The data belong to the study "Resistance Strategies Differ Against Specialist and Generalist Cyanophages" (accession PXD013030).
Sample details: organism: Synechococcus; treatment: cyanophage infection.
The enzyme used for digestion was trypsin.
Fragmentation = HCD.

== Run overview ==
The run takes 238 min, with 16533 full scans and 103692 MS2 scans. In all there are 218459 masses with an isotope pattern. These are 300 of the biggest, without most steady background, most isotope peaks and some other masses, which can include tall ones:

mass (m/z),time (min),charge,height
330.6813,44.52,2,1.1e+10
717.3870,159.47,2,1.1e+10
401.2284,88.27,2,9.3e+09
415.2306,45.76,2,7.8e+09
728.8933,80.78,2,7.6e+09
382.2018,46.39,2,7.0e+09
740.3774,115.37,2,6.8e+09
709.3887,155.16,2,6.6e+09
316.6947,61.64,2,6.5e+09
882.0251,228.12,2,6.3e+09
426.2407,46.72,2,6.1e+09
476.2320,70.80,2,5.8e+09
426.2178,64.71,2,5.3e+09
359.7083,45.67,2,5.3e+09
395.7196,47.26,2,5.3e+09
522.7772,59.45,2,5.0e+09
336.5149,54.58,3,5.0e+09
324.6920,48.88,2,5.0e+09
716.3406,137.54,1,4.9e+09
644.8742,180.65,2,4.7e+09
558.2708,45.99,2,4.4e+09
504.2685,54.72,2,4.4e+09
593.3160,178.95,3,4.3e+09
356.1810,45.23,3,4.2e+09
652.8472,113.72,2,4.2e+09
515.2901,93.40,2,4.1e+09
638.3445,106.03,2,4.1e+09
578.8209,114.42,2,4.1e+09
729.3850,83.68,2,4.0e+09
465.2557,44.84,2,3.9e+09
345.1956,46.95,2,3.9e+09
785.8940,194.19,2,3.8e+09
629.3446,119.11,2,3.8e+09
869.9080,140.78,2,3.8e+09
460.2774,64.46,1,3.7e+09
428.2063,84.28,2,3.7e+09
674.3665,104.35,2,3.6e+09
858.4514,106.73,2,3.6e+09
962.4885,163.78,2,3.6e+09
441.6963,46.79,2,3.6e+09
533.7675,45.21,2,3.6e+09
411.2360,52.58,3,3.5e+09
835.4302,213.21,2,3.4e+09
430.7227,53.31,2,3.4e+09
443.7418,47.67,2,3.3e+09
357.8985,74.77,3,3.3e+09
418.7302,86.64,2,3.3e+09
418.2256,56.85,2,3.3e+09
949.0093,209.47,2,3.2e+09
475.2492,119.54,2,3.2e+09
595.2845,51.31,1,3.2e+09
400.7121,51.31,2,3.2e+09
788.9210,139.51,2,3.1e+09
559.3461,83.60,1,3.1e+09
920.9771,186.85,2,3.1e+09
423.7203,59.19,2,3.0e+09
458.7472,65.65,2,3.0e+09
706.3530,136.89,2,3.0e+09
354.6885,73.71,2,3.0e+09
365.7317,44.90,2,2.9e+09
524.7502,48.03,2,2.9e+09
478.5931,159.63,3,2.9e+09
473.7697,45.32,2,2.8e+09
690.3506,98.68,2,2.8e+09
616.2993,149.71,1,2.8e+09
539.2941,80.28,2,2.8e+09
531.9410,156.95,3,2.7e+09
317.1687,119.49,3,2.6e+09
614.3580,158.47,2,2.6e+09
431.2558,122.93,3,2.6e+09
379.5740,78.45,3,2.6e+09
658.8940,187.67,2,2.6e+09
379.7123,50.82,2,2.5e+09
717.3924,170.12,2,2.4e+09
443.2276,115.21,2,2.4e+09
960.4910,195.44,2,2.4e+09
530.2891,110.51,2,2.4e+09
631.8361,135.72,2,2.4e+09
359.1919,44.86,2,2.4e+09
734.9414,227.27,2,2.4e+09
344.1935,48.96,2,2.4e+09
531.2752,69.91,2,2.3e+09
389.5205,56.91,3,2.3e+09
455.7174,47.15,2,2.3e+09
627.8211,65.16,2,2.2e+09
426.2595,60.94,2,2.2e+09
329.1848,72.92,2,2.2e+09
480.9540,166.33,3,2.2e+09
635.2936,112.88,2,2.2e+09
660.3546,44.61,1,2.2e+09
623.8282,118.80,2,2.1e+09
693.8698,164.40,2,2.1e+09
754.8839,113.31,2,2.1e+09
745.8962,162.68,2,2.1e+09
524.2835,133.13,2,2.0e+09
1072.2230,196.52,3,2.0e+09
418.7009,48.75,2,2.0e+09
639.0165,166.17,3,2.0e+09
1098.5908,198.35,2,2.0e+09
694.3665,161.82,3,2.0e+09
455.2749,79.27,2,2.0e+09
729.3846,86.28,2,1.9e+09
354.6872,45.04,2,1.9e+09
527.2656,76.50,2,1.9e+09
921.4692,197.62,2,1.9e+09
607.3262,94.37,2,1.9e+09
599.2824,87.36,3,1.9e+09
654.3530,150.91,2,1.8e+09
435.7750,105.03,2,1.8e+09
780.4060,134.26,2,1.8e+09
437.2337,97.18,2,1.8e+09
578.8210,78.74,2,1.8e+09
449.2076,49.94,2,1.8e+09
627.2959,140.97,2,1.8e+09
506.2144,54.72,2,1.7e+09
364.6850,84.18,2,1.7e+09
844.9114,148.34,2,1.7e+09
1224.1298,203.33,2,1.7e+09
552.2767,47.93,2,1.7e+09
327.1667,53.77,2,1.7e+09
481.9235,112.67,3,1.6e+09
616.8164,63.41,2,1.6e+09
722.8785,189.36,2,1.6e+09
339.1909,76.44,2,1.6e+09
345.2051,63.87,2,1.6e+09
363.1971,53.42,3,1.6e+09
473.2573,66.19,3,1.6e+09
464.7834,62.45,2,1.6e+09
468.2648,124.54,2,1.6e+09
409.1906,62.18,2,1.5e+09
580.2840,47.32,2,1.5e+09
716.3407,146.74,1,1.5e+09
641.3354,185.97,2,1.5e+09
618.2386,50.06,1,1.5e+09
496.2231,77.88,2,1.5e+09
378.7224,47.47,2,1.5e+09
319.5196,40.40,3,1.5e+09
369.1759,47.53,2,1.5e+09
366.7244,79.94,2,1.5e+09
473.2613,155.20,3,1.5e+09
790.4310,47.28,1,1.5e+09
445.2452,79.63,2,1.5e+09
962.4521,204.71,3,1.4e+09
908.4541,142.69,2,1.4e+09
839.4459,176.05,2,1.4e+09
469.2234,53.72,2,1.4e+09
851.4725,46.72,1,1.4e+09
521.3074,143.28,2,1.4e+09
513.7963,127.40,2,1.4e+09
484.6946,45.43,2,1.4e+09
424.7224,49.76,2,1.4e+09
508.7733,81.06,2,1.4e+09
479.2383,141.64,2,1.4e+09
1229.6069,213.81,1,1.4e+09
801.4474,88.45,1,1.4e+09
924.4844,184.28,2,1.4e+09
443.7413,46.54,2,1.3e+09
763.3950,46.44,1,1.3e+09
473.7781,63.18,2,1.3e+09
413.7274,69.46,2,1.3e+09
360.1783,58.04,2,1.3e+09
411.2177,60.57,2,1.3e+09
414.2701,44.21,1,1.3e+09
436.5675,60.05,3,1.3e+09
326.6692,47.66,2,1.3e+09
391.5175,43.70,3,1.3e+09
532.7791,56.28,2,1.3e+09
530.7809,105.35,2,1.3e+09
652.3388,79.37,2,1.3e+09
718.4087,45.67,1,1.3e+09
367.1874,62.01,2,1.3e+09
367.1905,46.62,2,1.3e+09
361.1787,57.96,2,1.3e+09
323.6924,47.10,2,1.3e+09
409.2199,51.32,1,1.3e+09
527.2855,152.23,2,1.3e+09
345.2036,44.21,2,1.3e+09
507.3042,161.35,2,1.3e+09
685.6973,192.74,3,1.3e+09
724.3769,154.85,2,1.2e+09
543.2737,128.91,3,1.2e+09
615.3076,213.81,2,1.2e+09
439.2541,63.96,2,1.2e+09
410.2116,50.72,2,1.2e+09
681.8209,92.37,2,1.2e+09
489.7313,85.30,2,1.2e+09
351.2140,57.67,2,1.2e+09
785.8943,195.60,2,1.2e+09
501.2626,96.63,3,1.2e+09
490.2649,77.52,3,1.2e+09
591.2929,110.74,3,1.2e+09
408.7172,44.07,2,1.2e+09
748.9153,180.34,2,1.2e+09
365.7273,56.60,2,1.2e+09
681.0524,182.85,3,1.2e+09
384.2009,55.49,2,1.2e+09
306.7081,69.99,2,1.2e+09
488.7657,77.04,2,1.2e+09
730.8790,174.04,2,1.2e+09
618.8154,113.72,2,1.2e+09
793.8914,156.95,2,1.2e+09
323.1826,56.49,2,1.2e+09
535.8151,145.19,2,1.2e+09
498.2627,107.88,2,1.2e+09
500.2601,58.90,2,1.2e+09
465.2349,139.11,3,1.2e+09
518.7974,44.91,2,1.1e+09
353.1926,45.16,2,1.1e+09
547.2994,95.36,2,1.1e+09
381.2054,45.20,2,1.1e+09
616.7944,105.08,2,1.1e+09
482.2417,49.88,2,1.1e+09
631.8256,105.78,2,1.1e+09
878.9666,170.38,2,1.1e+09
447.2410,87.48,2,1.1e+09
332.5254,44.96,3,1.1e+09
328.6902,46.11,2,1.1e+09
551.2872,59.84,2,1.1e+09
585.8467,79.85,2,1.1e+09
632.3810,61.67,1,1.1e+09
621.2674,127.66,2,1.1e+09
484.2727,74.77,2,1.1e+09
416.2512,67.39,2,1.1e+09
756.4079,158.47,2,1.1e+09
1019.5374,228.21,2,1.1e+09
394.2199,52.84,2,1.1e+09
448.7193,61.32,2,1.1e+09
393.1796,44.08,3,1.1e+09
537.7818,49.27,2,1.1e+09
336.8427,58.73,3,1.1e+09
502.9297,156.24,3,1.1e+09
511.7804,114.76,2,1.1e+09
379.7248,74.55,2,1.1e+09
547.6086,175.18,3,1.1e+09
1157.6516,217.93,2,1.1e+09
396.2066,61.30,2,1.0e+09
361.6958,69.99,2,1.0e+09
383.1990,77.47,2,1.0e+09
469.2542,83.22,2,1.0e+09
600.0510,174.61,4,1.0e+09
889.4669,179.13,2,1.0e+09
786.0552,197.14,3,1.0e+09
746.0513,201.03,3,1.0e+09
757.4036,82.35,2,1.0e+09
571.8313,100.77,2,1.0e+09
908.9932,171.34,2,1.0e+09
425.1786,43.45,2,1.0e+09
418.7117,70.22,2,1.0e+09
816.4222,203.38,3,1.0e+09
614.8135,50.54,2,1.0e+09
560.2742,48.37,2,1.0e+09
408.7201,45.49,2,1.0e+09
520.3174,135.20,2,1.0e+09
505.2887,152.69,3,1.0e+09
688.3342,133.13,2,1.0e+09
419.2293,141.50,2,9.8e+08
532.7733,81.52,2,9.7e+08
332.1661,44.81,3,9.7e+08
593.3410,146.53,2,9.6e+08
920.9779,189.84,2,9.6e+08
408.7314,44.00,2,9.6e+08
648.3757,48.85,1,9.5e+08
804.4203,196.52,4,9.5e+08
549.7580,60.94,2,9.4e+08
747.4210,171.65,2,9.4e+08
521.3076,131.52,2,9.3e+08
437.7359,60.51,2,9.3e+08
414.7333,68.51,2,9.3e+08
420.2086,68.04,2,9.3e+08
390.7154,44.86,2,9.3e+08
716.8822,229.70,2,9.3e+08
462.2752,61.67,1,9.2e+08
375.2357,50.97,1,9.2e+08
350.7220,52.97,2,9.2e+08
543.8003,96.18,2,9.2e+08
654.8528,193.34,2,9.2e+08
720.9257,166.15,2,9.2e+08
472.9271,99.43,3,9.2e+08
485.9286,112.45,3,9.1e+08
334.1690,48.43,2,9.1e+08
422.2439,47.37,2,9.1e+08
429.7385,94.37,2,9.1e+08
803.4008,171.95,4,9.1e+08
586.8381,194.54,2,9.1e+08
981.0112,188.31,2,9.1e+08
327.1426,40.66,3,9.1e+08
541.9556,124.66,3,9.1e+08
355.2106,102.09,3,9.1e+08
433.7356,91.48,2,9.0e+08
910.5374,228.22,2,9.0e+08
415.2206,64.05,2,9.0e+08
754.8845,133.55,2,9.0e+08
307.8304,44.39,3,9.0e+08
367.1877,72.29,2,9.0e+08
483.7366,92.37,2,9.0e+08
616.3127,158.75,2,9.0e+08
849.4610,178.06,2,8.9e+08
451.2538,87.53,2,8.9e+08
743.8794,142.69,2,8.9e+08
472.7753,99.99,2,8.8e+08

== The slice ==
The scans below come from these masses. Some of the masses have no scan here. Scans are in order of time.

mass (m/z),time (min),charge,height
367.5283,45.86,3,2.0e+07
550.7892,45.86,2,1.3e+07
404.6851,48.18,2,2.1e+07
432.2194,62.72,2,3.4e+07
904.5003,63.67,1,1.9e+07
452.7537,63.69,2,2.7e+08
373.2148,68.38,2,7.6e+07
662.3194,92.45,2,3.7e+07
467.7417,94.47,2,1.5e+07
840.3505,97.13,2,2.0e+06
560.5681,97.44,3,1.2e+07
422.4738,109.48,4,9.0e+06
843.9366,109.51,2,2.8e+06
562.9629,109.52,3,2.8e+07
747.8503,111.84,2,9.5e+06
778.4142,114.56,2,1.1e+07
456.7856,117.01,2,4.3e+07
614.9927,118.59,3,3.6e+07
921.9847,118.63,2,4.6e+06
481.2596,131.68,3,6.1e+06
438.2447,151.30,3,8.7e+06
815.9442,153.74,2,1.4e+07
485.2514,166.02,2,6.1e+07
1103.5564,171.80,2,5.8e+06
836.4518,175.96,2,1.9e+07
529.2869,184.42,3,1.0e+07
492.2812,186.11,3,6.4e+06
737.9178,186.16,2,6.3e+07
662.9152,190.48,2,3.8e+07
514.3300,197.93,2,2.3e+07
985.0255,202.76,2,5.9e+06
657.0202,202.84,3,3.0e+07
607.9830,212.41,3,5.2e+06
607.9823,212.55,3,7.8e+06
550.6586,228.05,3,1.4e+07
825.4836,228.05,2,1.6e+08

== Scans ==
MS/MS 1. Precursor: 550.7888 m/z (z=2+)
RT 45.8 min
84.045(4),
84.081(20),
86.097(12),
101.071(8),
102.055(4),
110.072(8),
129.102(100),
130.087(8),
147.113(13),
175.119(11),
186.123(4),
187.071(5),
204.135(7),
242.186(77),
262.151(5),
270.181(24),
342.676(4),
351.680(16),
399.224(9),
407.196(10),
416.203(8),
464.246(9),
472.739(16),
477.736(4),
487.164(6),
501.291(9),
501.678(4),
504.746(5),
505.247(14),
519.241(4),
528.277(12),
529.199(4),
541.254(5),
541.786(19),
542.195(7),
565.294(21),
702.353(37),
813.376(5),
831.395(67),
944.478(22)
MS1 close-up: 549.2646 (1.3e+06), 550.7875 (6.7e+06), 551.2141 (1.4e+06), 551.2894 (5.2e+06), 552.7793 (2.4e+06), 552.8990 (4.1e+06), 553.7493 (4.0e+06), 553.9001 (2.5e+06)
Labelled peaks:
mz,ion
175.119,y1
262.151,y2
464.246,y4
565.294,y5
702.353,y6
351.680,y6 2+
831.395,y7
416.203,y7 2+
944.478,y8
472.739,y8 2+
270.181,b2
399.224,b3
342.676,y6-H2O 2+
407.196,y7-H2O 2+
129.102,a1
242.186,a2
541.786,precursor-H2O 2+
84.045,imm E-H2O
86.097,imm L/I
102.055,imm E
110.072,imm H
Plausible peptides: {"(cam)-VLEHTTTSR": 0.85}

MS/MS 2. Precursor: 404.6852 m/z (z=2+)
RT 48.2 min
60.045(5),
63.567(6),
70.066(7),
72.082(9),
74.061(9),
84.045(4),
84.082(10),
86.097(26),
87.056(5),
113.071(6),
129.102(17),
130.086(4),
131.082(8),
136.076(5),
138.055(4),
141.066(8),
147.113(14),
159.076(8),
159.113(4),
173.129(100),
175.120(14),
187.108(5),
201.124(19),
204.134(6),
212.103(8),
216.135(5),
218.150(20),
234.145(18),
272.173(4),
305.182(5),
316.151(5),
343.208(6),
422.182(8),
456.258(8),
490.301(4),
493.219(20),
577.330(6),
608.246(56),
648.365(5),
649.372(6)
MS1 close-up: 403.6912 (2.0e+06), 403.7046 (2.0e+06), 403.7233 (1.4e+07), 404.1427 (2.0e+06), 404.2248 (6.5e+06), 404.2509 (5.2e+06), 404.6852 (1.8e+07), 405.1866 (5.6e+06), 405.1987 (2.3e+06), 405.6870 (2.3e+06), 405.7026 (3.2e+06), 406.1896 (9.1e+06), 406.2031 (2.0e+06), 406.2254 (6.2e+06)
Labelled peaks:
mz,ion
175.120,y1
422.182,y3
493.219,y4
608.246,y5
201.124,b2
316.151,b3
60.045,a1
173.129,a2
131.082,internal-AS-CO
141.066,internal-AS-H2O
159.076,internal-AS
86.097,imm L/I
Plausible peptides: {"SLDASC(cam)R": 0.95}

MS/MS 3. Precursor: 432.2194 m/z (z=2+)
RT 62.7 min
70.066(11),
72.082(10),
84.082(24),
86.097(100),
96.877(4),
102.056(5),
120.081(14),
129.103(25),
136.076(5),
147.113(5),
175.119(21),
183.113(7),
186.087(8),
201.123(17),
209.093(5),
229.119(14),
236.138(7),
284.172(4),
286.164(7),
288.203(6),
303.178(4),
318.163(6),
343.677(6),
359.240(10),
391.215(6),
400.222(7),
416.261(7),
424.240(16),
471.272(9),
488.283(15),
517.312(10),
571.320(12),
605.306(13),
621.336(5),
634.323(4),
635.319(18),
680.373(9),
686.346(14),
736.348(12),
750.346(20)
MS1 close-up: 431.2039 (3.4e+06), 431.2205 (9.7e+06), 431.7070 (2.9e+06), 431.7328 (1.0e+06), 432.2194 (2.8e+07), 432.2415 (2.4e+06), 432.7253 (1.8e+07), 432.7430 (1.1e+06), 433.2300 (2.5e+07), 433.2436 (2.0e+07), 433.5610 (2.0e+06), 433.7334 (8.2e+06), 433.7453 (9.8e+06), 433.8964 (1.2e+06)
Labelled peaks:
mz,ion
175.119,y1
288.203,y2
359.240,y3
488.283,y4
635.319,y5
318.163,y5 2+
750.346,y6
229.119,b2
571.320,y5-CH4SO
286.164,y5-CH4SO 2+
686.346,y6-CH4SO
201.123,a2
400.222,precursor-CH4SO 2+
86.097,imm L/I
102.056,imm E
Plausible peptides: {"LDM(ox)EAIR": 0.99}

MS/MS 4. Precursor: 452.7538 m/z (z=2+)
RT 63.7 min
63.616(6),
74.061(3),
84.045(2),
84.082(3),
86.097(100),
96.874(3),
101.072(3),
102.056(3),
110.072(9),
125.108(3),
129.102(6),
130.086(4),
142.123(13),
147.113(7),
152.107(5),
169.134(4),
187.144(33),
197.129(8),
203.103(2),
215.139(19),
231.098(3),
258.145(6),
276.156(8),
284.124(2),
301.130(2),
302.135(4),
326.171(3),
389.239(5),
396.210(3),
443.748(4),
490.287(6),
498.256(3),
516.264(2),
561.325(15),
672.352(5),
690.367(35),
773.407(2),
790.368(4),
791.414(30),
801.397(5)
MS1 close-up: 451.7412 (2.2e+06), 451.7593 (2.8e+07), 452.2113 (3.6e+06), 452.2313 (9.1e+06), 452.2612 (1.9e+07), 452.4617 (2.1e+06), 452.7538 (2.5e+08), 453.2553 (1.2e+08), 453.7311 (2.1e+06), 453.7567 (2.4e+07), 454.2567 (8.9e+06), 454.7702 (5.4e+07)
Labelled peaks:
mz,ion
147.113,y1
276.156,y2
389.239,y3
490.287,y4
561.325,y5
690.367,y6
791.414,y7
396.210,y7 2+
215.139,b2
516.264,b5
129.102,y1-H2O
130.086,y1-NH3
258.145,y2-H2O
672.352,y6-H2O
773.407,y7-H2O
197.129,b2-H2O
326.171,b3-H2O
498.256,b5-H2O
187.144,a2
443.748,precursor-H2O 2+
203.103,internal-TE-CO
231.098,internal-TE
284.124,internal-TEA-H2O
302.135,internal-TEA
74.061,imm T
84.045,imm E-H2O
84.082,imm K-NH3
86.097,imm L/I
102.056,imm E
Plausible peptides: {"LTEATIEK": 0.99}

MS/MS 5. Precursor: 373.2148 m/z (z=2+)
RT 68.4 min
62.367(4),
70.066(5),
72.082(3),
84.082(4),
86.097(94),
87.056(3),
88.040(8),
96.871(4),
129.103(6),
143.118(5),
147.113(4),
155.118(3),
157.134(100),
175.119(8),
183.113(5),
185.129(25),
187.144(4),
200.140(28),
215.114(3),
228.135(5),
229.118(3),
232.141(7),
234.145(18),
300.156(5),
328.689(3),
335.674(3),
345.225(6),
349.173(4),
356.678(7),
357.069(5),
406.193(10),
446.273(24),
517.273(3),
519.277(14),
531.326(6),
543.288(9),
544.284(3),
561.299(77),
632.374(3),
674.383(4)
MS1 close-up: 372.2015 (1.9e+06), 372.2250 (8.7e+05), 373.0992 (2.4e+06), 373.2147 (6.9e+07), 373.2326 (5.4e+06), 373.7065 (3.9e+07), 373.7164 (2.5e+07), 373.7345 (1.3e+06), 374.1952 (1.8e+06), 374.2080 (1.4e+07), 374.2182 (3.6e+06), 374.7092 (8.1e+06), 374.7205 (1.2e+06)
Labelled peaks:
mz,ion
175.119,y1
232.141,y2
345.225,y3
446.273,y4
561.299,y5
674.383,y6
185.129,b2
300.156,b3
215.114,y2-NH3
543.288,y5-H2O
328.689,y6-H2O 2+
157.134,a2
229.118,internal-LD
86.097,imm L/I
88.040,imm D
Plausible peptides: {"ALDTIGR": 0.99}

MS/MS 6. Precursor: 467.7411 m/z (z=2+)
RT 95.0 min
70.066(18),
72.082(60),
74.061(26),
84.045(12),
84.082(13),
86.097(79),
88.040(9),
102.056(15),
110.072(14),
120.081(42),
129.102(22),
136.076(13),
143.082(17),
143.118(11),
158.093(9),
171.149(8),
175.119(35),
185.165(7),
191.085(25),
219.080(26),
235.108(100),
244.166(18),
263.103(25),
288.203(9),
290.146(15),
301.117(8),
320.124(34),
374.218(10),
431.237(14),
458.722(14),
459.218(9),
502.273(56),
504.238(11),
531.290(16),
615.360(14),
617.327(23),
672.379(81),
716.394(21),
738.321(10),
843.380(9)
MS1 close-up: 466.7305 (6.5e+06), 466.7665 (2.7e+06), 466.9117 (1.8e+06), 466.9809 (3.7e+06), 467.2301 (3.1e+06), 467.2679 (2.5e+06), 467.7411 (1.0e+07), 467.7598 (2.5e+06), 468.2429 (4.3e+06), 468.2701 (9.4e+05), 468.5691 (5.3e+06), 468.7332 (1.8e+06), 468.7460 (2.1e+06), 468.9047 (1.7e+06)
Labelled peaks:
mz,ion
175.119,y1
290.146,y2
504.238,y4
617.327,y5
716.394,y6
219.080,b2
431.237,b4
158.093,y1-NH3
191.085,a2
459.218,precursor-NH3 2+
72.082,imm V
86.097,imm L/I
88.040,imm D
Plausible peptides: {"SMVLVDDR": 0.90}

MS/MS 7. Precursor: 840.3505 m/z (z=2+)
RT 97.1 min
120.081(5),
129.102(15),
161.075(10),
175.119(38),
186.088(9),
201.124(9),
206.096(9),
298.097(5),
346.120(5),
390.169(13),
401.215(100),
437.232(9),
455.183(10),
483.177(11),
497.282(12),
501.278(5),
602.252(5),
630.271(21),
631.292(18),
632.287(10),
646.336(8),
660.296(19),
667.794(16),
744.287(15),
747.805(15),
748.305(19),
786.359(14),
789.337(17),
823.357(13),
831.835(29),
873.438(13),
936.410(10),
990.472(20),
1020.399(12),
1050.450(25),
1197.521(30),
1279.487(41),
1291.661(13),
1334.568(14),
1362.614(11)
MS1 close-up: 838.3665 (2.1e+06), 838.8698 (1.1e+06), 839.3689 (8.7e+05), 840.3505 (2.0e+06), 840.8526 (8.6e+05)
Labelled peaks:
mz,ion
175.119,y1
401.215,y3
660.296,y6
789.337,y7
936.410,y8
1050.450,y9
1197.521,y10
1334.568,y11
667.794,y11 2+
747.805,y12 2+
186.088,b2
346.120,b3
483.177,b4
744.287,b6
1020.399,b8
1279.487,b11
455.183,a4
831.835,precursor-NH3 2+
298.097,internal-C(cam)H
120.081,imm F
748.305,y12 2+ isotope
Plausible peptides: {"GQC(cam)HFNFEGSDPER": 0.99}

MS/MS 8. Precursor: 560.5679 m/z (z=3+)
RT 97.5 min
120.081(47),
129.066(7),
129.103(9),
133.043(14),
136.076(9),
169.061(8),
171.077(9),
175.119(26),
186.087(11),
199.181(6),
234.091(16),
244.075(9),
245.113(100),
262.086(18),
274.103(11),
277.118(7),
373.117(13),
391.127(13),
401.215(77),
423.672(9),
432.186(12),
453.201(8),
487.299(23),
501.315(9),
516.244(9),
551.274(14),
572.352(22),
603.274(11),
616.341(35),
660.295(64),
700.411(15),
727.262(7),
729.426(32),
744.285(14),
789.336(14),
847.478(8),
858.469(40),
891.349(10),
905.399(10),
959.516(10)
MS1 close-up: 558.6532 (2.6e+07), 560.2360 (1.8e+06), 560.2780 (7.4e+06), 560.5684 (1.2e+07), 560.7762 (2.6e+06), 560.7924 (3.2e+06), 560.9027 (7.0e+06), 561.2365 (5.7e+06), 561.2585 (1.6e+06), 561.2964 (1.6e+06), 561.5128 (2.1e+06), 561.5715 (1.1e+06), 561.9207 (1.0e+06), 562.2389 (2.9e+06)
The same neutral mass as scan 7, in a different charge state and at about the same time. Recurring here: scan 7's b2, b6, y1, y3, y6 and y7.
Labelled peaks:
mz,ion
175.119,y1
401.215,y3
516.244,y4
603.274,y5
660.295,y6
789.336,y7
186.087,b2
744.285,b6
891.349,b7
169.061,b2-NH3
727.262,b6-NH3
274.103,internal-EGS
120.081,imm F
133.043,imm C(cam)
Plausible peptides: {"GQC(cam)HFNFEGSDPER": 0.99}
Likely interfering peptide: C(cam)TELEAQLR/2 at m/z 560.28, with b2 262.086, b3 391.127, y4 487.299, y5 616.341, y6 729.426, y7 858.469, y8 959.516

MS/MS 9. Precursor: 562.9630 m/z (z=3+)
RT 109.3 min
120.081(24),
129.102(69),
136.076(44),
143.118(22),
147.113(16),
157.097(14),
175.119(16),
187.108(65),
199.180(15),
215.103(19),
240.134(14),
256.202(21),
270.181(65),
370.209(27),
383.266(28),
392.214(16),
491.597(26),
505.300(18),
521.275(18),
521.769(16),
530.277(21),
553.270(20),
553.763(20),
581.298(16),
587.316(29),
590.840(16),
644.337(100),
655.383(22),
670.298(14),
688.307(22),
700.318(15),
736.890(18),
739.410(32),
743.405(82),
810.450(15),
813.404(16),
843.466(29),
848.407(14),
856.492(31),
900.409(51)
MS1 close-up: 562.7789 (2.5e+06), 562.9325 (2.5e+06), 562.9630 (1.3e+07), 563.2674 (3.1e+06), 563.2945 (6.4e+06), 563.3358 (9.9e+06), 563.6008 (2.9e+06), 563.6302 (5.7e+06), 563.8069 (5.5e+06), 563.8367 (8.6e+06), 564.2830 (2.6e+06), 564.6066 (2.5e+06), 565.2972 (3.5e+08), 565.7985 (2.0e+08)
Labelled peaks:
mz,ion
147.113,y1
392.214,y4
505.300,y5
739.410,y7
370.209,y7 2+
810.450,y8
590.840,y11 2+
736.890,y13 2+
491.597,y13 3+
215.103,b2
129.102,y1-H2O
187.108,a2
136.076,imm Y
Plausible peptides: {"DVYEKEIAPHLTSGK": 0.99}

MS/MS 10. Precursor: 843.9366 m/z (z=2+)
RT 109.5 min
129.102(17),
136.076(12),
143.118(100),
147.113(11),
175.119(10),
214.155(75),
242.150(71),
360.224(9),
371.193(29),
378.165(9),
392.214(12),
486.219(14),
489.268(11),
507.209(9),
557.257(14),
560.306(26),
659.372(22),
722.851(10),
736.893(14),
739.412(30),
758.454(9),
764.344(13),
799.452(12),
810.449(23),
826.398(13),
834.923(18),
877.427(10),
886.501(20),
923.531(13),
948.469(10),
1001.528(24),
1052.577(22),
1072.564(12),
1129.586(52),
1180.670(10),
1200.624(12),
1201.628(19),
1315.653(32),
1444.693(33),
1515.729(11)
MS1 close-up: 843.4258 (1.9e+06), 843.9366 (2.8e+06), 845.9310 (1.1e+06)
Same neutral mass as scan 9, in a different charge state and at about the same time. Shared peaks include that scan's y1, y4, y7, y8 and y13 2+.
Labelled peaks:
mz,ion
147.113,y1
392.214,y4
739.412,y7
810.449,y8
923.531,y9
1052.577,y10
1180.670,y11
736.893,y13 2+
378.165,b3
507.209,b4
764.344,b6
877.427,b7
948.469,b8
129.102,y1-H2O
136.076,imm Y
Plausible peptides: {"DVYEKEIAPHLTSGK": 0.99}

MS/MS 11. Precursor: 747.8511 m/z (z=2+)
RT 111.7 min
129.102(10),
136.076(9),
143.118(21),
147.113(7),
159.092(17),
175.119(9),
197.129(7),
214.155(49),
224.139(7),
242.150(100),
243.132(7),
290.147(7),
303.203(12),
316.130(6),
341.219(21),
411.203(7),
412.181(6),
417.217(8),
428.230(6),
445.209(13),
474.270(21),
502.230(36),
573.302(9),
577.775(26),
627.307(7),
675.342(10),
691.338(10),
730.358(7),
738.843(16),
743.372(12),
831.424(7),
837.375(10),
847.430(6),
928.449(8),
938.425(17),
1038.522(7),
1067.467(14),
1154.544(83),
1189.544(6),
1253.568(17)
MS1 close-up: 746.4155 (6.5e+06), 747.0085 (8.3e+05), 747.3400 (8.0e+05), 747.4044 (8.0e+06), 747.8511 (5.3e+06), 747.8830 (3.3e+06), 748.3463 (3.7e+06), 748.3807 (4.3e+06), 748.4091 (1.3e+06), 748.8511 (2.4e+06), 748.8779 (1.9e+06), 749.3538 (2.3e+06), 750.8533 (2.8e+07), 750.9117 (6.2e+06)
Labelled peaks:
mz,ion
175.119,y1
474.270,y4
837.375,y7
938.425,y8
1067.467,y9
242.150,b2
428.230,b3
1189.544,y10-CH4SO
224.139,b2-H2O
411.203,b3-NH3
214.155,a2
738.843,precursor-H2O 2+
316.130,internal-WE
159.092,imm W
Plausible peptides: {"QLWETTM(ox)DPTTR": 0.99}

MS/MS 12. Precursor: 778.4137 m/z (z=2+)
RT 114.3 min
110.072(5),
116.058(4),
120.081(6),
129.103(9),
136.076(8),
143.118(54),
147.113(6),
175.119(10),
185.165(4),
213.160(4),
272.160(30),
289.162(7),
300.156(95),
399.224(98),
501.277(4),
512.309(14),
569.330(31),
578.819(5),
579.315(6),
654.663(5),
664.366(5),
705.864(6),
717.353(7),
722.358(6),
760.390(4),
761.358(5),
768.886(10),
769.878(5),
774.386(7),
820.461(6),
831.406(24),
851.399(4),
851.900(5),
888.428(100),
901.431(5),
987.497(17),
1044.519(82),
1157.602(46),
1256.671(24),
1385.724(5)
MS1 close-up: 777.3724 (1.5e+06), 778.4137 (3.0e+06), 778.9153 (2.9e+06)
Labelled peaks:
mz,ion
175.119,y1
289.162,y2
774.386,y8
831.406,y9
888.428,y10
987.497,y11
1044.519,y12
1157.602,y13
1256.671,y14
1385.724,y15
300.156,b2
399.224,b3
512.309,b4
569.330,b5
143.118,a1
272.160,a2
185.165,internal-VI-CO
213.160,internal-VI
Plausible peptides: {"(cam)-IEVIGVGGGGSNAVNR": 0.85}

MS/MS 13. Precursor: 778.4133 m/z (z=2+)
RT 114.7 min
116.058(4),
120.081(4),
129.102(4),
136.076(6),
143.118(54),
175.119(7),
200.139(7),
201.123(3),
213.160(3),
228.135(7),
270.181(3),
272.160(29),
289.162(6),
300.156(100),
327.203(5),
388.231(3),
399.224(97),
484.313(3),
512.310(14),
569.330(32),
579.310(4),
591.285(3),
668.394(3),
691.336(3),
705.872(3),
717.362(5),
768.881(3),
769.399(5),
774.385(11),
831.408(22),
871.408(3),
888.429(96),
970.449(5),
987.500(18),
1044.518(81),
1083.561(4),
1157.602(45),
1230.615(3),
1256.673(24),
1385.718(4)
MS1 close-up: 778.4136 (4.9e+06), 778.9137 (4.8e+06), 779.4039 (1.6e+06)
The same precursor as scan 12 and at about the same time. Shared peaks include that scan's y8, y9, y10, y11, y12, y13, y14 and y15.
Labelled peaks:
mz,ion
175.119,y1
289.162,y2
388.231,y3
717.362,y7
774.385,y8
831.408,y9
888.429,y10
987.500,y11
1044.518,y12
1157.602,y13
579.310,y13 2+
1256.673,y14
1385.718,y15
300.156,b2
399.224,b3
512.310,b4
569.330,b5
668.394,b6
871.408,y10-NH3
143.118,a1
272.160,a2
484.313,a4
213.160,internal-VI
270.181,internal-VIG
327.203,internal-IGVG
Plausible peptides: {"(cam)-IEVIGVGGGGSNAVNR": 0.85}

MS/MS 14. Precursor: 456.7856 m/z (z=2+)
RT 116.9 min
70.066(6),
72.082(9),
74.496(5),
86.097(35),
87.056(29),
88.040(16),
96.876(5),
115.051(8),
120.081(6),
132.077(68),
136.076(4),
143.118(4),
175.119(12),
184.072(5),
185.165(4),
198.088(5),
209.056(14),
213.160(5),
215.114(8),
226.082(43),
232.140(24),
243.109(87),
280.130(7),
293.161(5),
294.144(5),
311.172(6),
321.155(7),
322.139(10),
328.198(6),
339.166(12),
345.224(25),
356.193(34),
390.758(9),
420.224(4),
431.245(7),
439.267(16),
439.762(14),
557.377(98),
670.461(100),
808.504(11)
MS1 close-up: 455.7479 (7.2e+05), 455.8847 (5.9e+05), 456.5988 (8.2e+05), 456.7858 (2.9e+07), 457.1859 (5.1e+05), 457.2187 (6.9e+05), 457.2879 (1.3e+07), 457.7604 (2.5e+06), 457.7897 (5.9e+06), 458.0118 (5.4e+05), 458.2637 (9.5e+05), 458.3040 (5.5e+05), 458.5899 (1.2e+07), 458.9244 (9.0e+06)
Labelled peaks:
mz,ion
175.119,y1
232.140,y2
345.224,y3
557.377,y5
670.461,y6
243.109,b2
356.193,b3
226.082,b2-NH3
339.166,b3-NH3
87.056,a1
215.114,a2
328.198,a3
185.165,internal-LV-CO
213.160,internal-LV
72.082,imm V
86.097,imm L/I
Plausible peptides: {"NQLVLIGR": 0.99}

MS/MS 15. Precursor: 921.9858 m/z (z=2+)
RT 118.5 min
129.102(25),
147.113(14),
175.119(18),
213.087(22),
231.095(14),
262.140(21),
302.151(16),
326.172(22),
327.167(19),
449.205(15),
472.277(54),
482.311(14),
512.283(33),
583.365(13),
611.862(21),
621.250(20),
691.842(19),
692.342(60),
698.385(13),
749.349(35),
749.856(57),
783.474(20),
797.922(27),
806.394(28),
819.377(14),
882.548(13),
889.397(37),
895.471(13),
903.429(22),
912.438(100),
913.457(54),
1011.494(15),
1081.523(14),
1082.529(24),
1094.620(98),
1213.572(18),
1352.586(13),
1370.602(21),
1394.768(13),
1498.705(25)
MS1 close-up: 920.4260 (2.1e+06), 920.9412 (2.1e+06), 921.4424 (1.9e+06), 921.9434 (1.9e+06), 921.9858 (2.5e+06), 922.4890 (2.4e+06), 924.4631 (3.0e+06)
Labelled peaks:
mz,ion
175.119,y1
482.311,y4
583.365,y5
783.474,y7
882.548,y8
1094.620,y10
611.862,y11 2+
1394.768,y13
797.922,y15 2+
449.205,b4
621.250,b6
749.349,b7
302.151,b3-H2O
Plausible peptides: {"FTAEGDKPDVTVTPIPR": 0.99}

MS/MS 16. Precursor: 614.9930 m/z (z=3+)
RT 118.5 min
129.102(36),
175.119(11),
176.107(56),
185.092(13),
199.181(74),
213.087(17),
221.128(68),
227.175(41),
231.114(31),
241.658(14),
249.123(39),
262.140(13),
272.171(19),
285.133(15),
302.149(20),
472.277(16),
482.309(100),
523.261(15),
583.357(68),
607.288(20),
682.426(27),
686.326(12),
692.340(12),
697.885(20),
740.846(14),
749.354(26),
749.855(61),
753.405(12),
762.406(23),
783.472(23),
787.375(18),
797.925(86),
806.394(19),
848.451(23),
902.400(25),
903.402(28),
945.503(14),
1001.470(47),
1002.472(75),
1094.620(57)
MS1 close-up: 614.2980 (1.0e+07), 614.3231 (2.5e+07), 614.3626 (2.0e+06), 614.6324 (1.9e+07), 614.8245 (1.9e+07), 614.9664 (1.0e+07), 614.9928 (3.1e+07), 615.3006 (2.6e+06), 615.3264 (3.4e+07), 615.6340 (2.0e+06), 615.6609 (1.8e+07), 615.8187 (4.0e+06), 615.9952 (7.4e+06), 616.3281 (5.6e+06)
Same neutral mass as scan 15, at another charge and at about the same time. Recurring here: scan 15's b7, y1, y4, y5, y7, y10 and y15 2+.
Labelled peaks:
mz,ion
175.119,y1
272.171,y2
482.309,y4
241.658,y4 2+
583.357,y5
682.426,y6
783.472,y7
1094.620,y10
697.885,y13 2+
762.406,y14 2+
797.925,y15 2+
848.451,y16 2+
249.123,b2
749.354,b7
753.405,y14-H2O 2+
231.114,b2-H2O
302.149,b3-H2O
221.128,a2
185.092,internal-PD-CO
213.087,internal-PD
Plausible peptides: {"FTAEGDKPDVTVTPIPR": 0.99}
Likely interfering peptide: IIVDTYGGYAR/2 at m/z 614.32, with b2 227.175, y5 523.261, y6 686.326, y7 787.375, y8 902.400, y9 1001.470

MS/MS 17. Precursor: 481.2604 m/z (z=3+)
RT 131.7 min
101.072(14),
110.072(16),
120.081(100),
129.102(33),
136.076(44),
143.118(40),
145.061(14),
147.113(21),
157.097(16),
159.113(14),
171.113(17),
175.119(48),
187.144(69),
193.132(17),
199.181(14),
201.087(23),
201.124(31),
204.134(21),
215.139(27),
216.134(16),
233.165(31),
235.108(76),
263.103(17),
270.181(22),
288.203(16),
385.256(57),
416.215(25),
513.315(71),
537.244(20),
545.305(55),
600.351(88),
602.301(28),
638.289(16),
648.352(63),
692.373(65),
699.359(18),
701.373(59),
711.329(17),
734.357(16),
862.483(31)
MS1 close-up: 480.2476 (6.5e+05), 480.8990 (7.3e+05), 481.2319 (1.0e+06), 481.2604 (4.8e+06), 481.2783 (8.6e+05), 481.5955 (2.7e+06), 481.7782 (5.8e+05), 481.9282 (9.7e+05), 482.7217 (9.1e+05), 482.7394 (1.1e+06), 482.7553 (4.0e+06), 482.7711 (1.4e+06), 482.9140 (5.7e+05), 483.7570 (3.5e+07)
Labelled peaks:
mz,ion
175.119,y1
288.203,y2
385.256,y3
193.132,y3 2+
513.315,y5
600.351,y6
215.139,b2
711.329,b8-H2O
187.144,a2
Plausible peptides: {"TLAEEAGGLSGAPLR": 0.90}
Likely interfering peptide: VGLFGGAGVGK/2 at m/z 481.28, with y1 147.113, b2 157.097, y2 204.134, b3 270.181, y7 545.305, y8 692.373, y10 862.483

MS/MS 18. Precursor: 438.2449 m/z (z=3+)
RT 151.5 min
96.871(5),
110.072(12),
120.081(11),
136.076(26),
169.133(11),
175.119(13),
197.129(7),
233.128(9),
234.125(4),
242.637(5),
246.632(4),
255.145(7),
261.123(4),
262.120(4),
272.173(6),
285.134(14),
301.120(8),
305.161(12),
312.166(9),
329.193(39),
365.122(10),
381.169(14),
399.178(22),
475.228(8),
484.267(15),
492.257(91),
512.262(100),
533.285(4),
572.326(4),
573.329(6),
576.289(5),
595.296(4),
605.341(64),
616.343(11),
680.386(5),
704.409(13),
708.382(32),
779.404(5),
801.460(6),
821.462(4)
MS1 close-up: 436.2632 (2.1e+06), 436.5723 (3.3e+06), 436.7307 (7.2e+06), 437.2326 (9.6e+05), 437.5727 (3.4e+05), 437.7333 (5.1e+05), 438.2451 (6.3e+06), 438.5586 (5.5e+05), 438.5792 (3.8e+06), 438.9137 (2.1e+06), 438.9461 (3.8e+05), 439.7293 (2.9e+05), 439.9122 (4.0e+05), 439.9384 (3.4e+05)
Labelled peaks:
mz,ion
175.119,y1
272.173,y2
329.193,y3
492.257,y4
246.632,y4 2+
605.341,y5
704.409,y6
801.460,y7
285.134,b2
399.178,b3
512.262,b4
305.161,b5 2+
708.382,b6
821.462,b7
255.145,y2-NH3
312.166,y3-NH3
475.228,y4-NH3
381.169,b3-H2O
484.267,a4
680.386,a6
169.133,internal-PV-CO
197.129,internal-PV
234.125,internal-FN-CO
262.120,internal-FN
110.072,imm H
120.081,imm F
136.076,imm Y
Plausible peptides: {"HFNIPVIYGPR": 0.99}

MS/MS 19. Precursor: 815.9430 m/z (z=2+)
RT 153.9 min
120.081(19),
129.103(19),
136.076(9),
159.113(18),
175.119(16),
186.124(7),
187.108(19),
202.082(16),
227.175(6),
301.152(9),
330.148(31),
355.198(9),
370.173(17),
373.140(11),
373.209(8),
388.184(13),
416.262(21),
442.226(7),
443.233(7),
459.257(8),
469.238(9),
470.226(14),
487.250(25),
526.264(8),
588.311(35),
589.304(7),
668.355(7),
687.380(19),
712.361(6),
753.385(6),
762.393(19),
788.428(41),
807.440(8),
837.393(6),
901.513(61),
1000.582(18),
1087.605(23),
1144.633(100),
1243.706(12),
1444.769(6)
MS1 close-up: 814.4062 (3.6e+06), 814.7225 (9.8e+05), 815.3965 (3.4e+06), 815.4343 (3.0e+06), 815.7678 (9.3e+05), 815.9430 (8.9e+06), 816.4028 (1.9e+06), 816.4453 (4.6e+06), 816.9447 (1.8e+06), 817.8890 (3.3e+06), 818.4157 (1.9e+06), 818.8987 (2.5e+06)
Labelled peaks:
mz,ion
175.119,y1
416.262,y4
588.311,y6
687.380,y7
788.428,y8
901.513,y9
1000.582,y10
1087.605,y11
1144.633,y12
1243.706,y13
1444.769,y15
187.108,b2
388.184,b4
487.250,b5
370.173,b4-H2O
469.238,b5-H2O
470.226,b5-NH3
526.264,b6-H2O
712.361,b8-H2O
159.113,a2
459.257,a5
202.082,internal-SN
301.152,internal-VSN
Plausible peptides: {"SVSNVGSVLTVGDGIAR": 0.99}

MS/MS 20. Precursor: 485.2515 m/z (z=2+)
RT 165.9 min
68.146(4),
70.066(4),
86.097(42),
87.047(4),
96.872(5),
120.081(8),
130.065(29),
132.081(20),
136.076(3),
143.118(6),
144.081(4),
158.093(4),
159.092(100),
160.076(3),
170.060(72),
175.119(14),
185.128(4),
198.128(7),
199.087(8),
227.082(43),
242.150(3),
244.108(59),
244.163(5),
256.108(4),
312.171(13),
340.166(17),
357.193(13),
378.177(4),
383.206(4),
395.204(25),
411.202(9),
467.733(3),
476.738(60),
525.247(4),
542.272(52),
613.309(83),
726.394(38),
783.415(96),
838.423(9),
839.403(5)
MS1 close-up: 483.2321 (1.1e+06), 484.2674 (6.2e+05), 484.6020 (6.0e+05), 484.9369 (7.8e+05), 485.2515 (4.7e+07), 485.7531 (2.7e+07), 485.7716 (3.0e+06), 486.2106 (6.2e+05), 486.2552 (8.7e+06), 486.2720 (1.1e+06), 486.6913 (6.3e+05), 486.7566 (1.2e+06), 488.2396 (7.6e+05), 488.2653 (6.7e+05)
Labelled peaks:
mz,ion
175.119,y1
395.204,y3
542.272,y4
613.309,y5
726.394,y6
783.415,y7
244.108,b2
357.193,b3
158.093,y1-NH3
378.177,y3-NH3
525.247,y4-NH3
476.738,precursor-NH3 2+
185.128,internal-LA
242.150,internal-GLA
86.097,imm L/I
120.081,imm F
136.076,imm Y
159.092,imm W
Plausible peptides: {"WGLAFGYR": 0.99}

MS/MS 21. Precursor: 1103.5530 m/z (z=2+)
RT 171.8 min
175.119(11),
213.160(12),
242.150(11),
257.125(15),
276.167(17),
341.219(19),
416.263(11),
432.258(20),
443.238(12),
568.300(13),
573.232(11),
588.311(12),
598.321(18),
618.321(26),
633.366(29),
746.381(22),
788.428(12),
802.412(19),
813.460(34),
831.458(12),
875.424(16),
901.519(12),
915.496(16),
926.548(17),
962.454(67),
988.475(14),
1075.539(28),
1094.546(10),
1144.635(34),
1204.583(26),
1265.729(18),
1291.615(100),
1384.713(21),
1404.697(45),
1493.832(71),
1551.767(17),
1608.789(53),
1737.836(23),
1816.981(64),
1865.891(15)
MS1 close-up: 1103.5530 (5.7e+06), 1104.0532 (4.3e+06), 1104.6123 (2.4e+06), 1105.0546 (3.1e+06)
Labelled peaks:
mz,ion
276.167,y2
432.258,y4
618.321,y6
746.381,y7
875.424,y8
962.454,y9
1075.539,y10
1204.583,y11
1291.615,y12
1404.697,y13
1551.767,y14
1608.789,y15
1737.836,y16
1865.891,y17
213.160,b2
341.219,b3
598.321,b5
802.412,b7
915.496,b8
988.475,y18-H2O 2+
1094.546,precursor-H2O 2+
242.150,internal-LQ
257.125,internal-QQ
Plausible peptides: {"VLQQEGFISEISEQGEGVRT": 0.99}

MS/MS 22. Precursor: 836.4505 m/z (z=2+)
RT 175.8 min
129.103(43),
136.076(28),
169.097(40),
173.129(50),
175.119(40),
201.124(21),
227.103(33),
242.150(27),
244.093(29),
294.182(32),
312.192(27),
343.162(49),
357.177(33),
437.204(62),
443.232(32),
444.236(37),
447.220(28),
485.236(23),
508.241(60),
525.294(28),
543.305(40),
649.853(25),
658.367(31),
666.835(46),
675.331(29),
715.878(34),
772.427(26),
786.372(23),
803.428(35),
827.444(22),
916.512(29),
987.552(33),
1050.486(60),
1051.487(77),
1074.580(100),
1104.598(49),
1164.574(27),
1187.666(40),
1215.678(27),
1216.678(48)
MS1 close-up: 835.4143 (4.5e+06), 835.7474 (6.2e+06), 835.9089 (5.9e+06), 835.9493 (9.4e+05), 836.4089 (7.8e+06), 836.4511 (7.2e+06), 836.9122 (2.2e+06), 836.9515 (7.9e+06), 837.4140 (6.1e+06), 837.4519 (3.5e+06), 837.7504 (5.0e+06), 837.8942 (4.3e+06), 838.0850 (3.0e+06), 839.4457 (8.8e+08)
Labelled peaks:
mz,ion
175.119,y1
675.331,y5
803.428,y6
916.512,y7
987.552,y8
1074.580,y9
1187.666,y10
658.367,y11 2+
715.878,y12 2+
772.427,y13 2+
242.150,b3
357.177,b4
485.236,b5
649.853,y11-NH3 2+
827.444,precursor-H2O 2+
Plausible peptides: {"GAIDQLSALKEEIER": 0.99}

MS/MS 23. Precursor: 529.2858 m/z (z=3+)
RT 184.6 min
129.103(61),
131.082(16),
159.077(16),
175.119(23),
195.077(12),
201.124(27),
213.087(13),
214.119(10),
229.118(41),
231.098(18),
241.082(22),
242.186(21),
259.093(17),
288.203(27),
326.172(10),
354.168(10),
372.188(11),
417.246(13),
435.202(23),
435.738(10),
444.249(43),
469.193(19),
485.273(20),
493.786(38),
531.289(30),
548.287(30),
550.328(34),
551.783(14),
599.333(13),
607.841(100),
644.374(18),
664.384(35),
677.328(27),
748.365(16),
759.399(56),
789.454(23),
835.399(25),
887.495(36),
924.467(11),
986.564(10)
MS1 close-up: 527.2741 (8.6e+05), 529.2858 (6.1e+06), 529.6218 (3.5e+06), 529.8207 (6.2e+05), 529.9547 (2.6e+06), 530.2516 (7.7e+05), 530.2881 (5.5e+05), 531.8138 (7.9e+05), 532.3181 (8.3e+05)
Labelled peaks:
mz,ion
175.119,y1
288.203,y2
417.246,y3
531.289,y4
644.374,y5
759.399,y6
887.495,y7
444.249,y7 2+
986.564,y8
493.786,y8 2+
550.328,y9 2+
607.841,y10 2+
664.384,y11 2+
259.093,b2
435.738,y7-NH3 2+
485.273,y8-NH3 2+
599.333,y10-NH3 2+
241.082,b2-H2O
354.168,b3-H2O
469.193,b4-H2O
924.467,b8-H2O
231.098,a2
201.124,internal-ID-CO
229.118,internal-ID
Plausible peptides: {"EEIDLVKDLNELR": 0.99}

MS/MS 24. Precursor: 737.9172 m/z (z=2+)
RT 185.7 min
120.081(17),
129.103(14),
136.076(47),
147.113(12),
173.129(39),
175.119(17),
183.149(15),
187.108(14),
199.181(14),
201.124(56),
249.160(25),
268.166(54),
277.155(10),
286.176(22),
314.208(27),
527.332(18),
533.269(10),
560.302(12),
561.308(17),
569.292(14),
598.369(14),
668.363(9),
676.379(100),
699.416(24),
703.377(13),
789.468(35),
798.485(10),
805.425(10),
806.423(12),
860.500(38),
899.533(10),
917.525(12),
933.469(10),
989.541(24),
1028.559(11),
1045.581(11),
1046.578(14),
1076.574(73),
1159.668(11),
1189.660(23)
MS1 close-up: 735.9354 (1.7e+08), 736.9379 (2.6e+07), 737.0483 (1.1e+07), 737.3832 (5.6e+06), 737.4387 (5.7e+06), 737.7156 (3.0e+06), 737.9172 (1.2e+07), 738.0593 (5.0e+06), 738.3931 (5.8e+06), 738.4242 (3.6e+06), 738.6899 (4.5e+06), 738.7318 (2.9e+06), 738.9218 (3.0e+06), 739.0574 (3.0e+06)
Labelled peaks:
mz,ion
175.119,y1
676.379,y5
789.468,y6
860.500,y7
989.541,y8
1076.574,y9
1189.660,y10
187.108,b2
286.176,b3
268.166,b3-H2O
668.363,b7-H2O
173.129,internal-LS-CO
201.124,internal-LS
249.160,internal-YI-CO
277.155,internal-YI
136.076,imm Y
Plausible peptides: {"VSVLSEALPYIQR": 0.99}

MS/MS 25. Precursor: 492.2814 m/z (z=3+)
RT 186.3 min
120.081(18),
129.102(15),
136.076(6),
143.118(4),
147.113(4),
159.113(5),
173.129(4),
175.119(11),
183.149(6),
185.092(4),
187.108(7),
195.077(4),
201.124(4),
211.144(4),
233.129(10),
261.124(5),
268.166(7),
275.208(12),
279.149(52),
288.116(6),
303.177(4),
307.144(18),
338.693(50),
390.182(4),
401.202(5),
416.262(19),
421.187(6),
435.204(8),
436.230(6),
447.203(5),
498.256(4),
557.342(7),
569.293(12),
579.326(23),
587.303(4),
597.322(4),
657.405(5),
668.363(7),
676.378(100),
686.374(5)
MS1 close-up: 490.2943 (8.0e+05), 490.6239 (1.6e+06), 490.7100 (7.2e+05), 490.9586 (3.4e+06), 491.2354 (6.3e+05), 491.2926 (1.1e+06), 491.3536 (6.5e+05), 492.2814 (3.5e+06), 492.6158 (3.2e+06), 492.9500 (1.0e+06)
The same neutral mass as scan 24, at another charge. The peaks in common include scan 24's b2, y1 and y5.
Labelled peaks:
mz,ion
175.119,y1
303.177,y2
416.262,y3
579.326,y4
676.378,y5
338.693,y5 2+
187.108,b2
686.374,b7
268.166,b3-H2O
597.322,b6-H2O
668.363,b7-H2O
159.113,a2
173.129,internal-LS-CO
183.149,internal-LP-CO
201.124,internal-LS
211.144,internal-LP
233.129,internal-PY-CO
261.124,internal-PY
401.202,internal-LSEA
136.076,imm Y
Plausible peptides: {"VSVLSEALPYIQR": 0.99}

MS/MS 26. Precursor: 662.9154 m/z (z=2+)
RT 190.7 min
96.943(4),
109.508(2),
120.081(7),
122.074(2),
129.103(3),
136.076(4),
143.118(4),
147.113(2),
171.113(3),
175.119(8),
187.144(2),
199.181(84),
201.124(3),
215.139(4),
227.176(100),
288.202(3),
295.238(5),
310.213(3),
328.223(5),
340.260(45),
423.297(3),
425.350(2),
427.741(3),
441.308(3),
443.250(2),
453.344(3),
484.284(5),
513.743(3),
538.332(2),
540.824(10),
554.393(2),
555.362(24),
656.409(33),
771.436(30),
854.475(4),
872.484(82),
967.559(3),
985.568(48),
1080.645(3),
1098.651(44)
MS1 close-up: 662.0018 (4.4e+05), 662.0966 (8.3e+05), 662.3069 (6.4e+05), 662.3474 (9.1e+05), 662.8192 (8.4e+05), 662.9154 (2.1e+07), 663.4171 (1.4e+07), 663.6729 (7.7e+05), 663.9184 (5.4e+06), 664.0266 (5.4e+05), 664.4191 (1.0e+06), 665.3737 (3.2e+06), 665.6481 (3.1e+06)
Labelled peaks:
mz,ion
175.119,y1
288.202,y2
555.362,y5
656.409,y6
771.436,y7
872.484,y8
985.568,y9
1098.651,y10
227.176,b2
340.260,b3
453.344,b4
554.393,b5
538.332,y5-NH3
854.475,y8-H2O
427.741,y8-H2O 2+
967.559,y9-H2O
484.284,y9-H2O 2+
1080.645,y10-H2O
540.824,y10-H2O 2+
199.181,a2
425.350,a4
143.118,internal-GI-CO
171.113,internal-GI
187.144,internal-LT-CO
215.139,internal-LT
310.213,internal-LLT-H2O
328.223,internal-LLT
441.308,internal-ILLT
443.250,internal-LLTD
Plausible peptides: {"LILLTDTPGILR": 0.99}

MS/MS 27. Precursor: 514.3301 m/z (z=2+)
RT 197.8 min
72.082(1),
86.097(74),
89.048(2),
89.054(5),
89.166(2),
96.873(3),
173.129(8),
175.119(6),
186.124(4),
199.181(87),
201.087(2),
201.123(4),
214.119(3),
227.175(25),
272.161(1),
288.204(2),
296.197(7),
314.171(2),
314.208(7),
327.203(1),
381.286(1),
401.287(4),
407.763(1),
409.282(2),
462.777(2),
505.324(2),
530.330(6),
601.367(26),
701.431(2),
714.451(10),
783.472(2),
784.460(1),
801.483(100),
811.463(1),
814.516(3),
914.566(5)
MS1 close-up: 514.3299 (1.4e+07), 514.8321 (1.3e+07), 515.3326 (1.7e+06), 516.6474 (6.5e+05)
Labelled peaks:
mz,ion
175.119,y1
288.204,y2
401.287,y3
530.330,y4
601.367,y5
714.451,y6
801.483,y7
914.566,y8
227.175,b2
314.208,b3
783.472,y7-H2O
784.460,y7-NH3
296.197,b3-H2O
409.282,b4-H2O
199.181,a2
505.324,precursor-H2O 2+
173.129,internal-IS-CO
201.087,internal-AE
201.123,internal-IS
272.161,internal-SIA
314.171,internal-IAE
86.097,imm L/I
Plausible peptides: {"LISIAELIR": 0.99}

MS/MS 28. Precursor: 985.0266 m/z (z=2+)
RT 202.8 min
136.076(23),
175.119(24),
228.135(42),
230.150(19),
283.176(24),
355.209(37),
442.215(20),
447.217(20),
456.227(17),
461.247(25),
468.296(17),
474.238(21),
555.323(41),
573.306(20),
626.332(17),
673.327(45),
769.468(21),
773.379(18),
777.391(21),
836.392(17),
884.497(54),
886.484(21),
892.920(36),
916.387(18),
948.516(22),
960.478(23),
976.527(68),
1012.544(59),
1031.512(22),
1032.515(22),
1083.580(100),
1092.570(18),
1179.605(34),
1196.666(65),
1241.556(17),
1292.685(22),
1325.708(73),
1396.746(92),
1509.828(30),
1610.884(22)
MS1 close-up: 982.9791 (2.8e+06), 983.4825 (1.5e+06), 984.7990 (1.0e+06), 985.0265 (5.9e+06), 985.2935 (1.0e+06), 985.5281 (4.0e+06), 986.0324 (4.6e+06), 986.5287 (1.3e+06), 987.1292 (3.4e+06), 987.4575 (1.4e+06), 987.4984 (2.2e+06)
Labelled peaks:
mz,ion
355.209,y3
468.296,y4
555.323,y5
1012.544,y9
1083.580,y10
1196.666,y11
1325.708,y12
1396.746,y13
1509.828,y14
1610.884,y15
228.135,b3
573.306,b6
773.379,b8
442.215,b5-H2O
626.332,b7-H2O
Plausible peptides: {"VAGMTLAELANETLSLHAK": 0.99}

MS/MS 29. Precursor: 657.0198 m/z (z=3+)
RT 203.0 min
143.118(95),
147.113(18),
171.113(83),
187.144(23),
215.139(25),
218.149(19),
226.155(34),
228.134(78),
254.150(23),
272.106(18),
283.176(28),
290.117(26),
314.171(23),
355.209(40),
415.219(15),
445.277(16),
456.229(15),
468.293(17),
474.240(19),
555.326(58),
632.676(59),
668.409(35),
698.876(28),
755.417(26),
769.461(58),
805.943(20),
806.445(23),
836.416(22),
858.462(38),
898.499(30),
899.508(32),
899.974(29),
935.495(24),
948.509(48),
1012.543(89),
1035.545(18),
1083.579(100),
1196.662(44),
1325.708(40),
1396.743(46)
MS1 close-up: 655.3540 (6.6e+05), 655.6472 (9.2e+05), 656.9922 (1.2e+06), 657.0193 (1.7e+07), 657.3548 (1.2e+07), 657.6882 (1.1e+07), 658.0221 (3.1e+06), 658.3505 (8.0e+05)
Same neutral mass as scan 28, at another charge and at about the same time. Shared peaks include that scan's y3, y4, y5, y9, y10, y11, y12 and y13.
Labelled peaks:
mz,ion
147.113,y1
218.149,y2
355.209,y3
468.293,y4
555.326,y5
668.409,y6
769.461,y7
898.499,y8
1012.543,y9
1083.579,y10
1196.662,y11
1325.708,y12
1396.743,y13
698.876,y13 2+
755.417,y14 2+
805.943,y15 2+
899.974,y17 2+
935.495,y18 2+
171.113,b2
228.134,b3
143.118,a2
187.144,internal-TL-CO
215.139,internal-TL
272.106,internal-GMT-H2O
290.117,internal-GMT
314.171,internal-LAE
415.219,internal-TLAE
806.445,y15 2+ isotope
899.508,y8 isotope
Plausible peptides: {"VAGMTLAELANETLSLHAK": 0.99}

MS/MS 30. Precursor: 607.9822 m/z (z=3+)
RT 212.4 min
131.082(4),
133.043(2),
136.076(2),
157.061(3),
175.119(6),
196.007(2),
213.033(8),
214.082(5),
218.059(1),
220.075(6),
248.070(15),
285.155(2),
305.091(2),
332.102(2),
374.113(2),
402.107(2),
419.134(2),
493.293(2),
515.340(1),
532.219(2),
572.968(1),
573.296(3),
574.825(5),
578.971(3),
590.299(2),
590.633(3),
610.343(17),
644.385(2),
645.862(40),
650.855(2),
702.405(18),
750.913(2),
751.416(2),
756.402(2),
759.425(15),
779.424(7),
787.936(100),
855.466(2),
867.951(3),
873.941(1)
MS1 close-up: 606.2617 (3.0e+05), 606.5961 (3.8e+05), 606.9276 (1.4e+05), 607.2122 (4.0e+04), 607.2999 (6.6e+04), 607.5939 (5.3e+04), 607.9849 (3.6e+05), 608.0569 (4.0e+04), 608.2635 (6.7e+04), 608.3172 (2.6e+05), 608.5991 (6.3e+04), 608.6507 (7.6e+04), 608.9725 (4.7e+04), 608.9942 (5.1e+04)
Labelled peaks:
mz,ion
175.119,y1
515.340,y4
644.385,y5
493.293,y8 2+
574.825,y9 2+
610.343,y10 2+
645.862,y11 2+
702.405,y12 2+
759.425,y13 2+
787.936,y14 2+
867.951,y15 2+
578.971,y15 3+
248.070,b2
305.091,b3
419.134,b4
532.219,b5
756.402,y6-NH3
855.466,y7-NH3
750.913,y13-NH3 2+
779.424,y14-NH3 2+
402.107,b4-NH3
220.075,a2
218.059,internal-C(cam)G
285.155,internal-GNL
332.102,internal-C(cam)GN
133.043,imm C(cam)
136.076,imm Y
751.416,y13-NH3 2+ isotope
Plausible peptides: {"SC(cam)GNLAAYLVEEALRR": 0.99}

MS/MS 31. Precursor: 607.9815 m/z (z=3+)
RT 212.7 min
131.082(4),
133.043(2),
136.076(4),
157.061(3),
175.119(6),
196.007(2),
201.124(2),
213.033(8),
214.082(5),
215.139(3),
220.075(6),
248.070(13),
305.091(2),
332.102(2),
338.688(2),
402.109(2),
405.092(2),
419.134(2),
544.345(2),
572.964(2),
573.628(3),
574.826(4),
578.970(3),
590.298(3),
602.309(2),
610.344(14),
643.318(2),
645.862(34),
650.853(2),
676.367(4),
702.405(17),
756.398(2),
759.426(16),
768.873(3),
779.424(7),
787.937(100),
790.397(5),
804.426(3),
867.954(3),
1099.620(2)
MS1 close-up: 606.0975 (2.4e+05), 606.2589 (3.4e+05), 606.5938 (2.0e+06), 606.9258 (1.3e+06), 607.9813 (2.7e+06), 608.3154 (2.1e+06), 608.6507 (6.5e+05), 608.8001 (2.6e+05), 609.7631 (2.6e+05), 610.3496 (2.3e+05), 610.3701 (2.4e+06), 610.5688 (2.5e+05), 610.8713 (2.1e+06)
Same precursor as scan 30 and at about the same time. Shared peaks include scan 30's y9 2+, y10 2+, y11 2+, y12 2+, y13 2+, y14 2+, y15 2+ and y15 3+.
Labelled peaks:
mz,ion
175.119,y1
574.826,y9 2+
610.344,y10 2+
645.862,y11 2+
702.405,y12 2+
759.426,y13 2+
787.937,y14 2+
867.954,y15 2+
578.970,y15 3+
248.070,b2
305.091,b3
419.134,b4
756.398,y6-NH3
779.424,y14-NH3 2+
402.109,b4-NH3
220.075,a2
602.309,precursor-NH3 3+
332.102,internal-C(cam)GN
133.043,imm C(cam)
136.076,imm Y
Plausible peptides: {"SC(cam)GNLAAYLVEEALRR": 0.99}

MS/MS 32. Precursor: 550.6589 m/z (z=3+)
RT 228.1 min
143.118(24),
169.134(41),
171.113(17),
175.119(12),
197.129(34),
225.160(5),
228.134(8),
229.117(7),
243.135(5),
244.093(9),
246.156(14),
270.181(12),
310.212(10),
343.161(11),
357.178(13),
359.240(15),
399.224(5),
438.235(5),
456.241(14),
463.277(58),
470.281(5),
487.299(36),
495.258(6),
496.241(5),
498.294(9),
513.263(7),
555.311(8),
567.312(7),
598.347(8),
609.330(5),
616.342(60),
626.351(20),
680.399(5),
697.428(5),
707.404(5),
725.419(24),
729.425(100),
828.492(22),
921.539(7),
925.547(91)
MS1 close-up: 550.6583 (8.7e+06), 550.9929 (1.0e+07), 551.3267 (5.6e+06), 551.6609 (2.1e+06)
Labelled peaks:
mz,ion
175.119,y1
246.156,y2
359.240,y3
487.299,y4
616.342,y5
729.425,y6
828.492,y7
925.547,y8
463.277,y8 2+
171.113,b2
270.181,b3
513.263,b5
626.351,b6
725.419,b7
921.539,b9
495.258,b5-H2O
496.241,b5-NH3
609.330,b6-NH3
707.404,b7-H2O
143.118,a2
697.428,a7
169.134,internal-VP-CO
197.129,internal-VP
228.134,internal-VQ
229.117,internal-DL
243.135,internal-LE
244.093,internal-QD
310.212,internal-LVP
343.161,internal-VQD
357.178,internal-QDL
567.312,internal-PVLEQ
680.399,internal-PVLEQI
Plausible peptides: {"GLVQDLVPVLEQIAR": 0.99}

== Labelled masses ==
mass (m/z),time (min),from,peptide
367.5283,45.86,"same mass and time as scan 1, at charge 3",(cam)-VLEHTTTSR
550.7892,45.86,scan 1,(cam)-VLEHTTTSR
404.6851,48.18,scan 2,SLDASC(cam)R
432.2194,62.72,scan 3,LDM(ox)EAIR
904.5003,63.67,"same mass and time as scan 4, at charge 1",LTEATIEK
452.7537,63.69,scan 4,LTEATIEK
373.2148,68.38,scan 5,ALDTIGR
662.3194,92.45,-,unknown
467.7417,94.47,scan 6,SMVLVDDR
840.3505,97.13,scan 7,GQC(cam)HFNFEGSDPER
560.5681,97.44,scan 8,GQC(cam)HFNFEGSDPER
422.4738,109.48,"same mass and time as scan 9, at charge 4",DVYEKEIAPHLTSGK
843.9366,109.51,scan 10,DVYEKEIAPHLTSGK
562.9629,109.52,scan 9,DVYEKEIAPHLTSGK
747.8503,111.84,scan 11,QLWETTM(ox)DPTTR
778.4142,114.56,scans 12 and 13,(cam)-IEVIGVGGGGSNAVNR
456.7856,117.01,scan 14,NQLVLIGR
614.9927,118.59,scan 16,FTAEGDKPDVTVTPIPR
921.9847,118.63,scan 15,FTAEGDKPDVTVTPIPR
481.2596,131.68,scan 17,TLAEEAGGLSGAPLR
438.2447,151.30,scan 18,HFNIPVIYGPR
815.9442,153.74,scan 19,SVSNVGSVLTVGDGIAR
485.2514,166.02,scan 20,WGLAFGYR
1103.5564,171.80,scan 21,VLQQEGFISEISEQGEGVRT
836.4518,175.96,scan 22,GAIDQLSALKEEIER
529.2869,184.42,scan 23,EEIDLVKDLNELR
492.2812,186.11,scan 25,VSVLSEALPYIQR
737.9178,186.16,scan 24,VSVLSEALPYIQR
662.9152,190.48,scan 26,LILLTDTPGILR
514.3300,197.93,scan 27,LISIAELIR
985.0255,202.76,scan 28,VAGMTLAELANETLSLHAK
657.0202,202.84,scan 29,VAGMTLAELANETLSLHAK
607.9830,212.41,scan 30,SC(cam)GNLAAYLVEEALRR
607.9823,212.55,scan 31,SC(cam)GNLAAYLVEEALRR
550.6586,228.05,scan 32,GLVQDLVPVLEQIAR
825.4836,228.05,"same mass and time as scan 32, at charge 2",GLVQDLVPVLEQIAR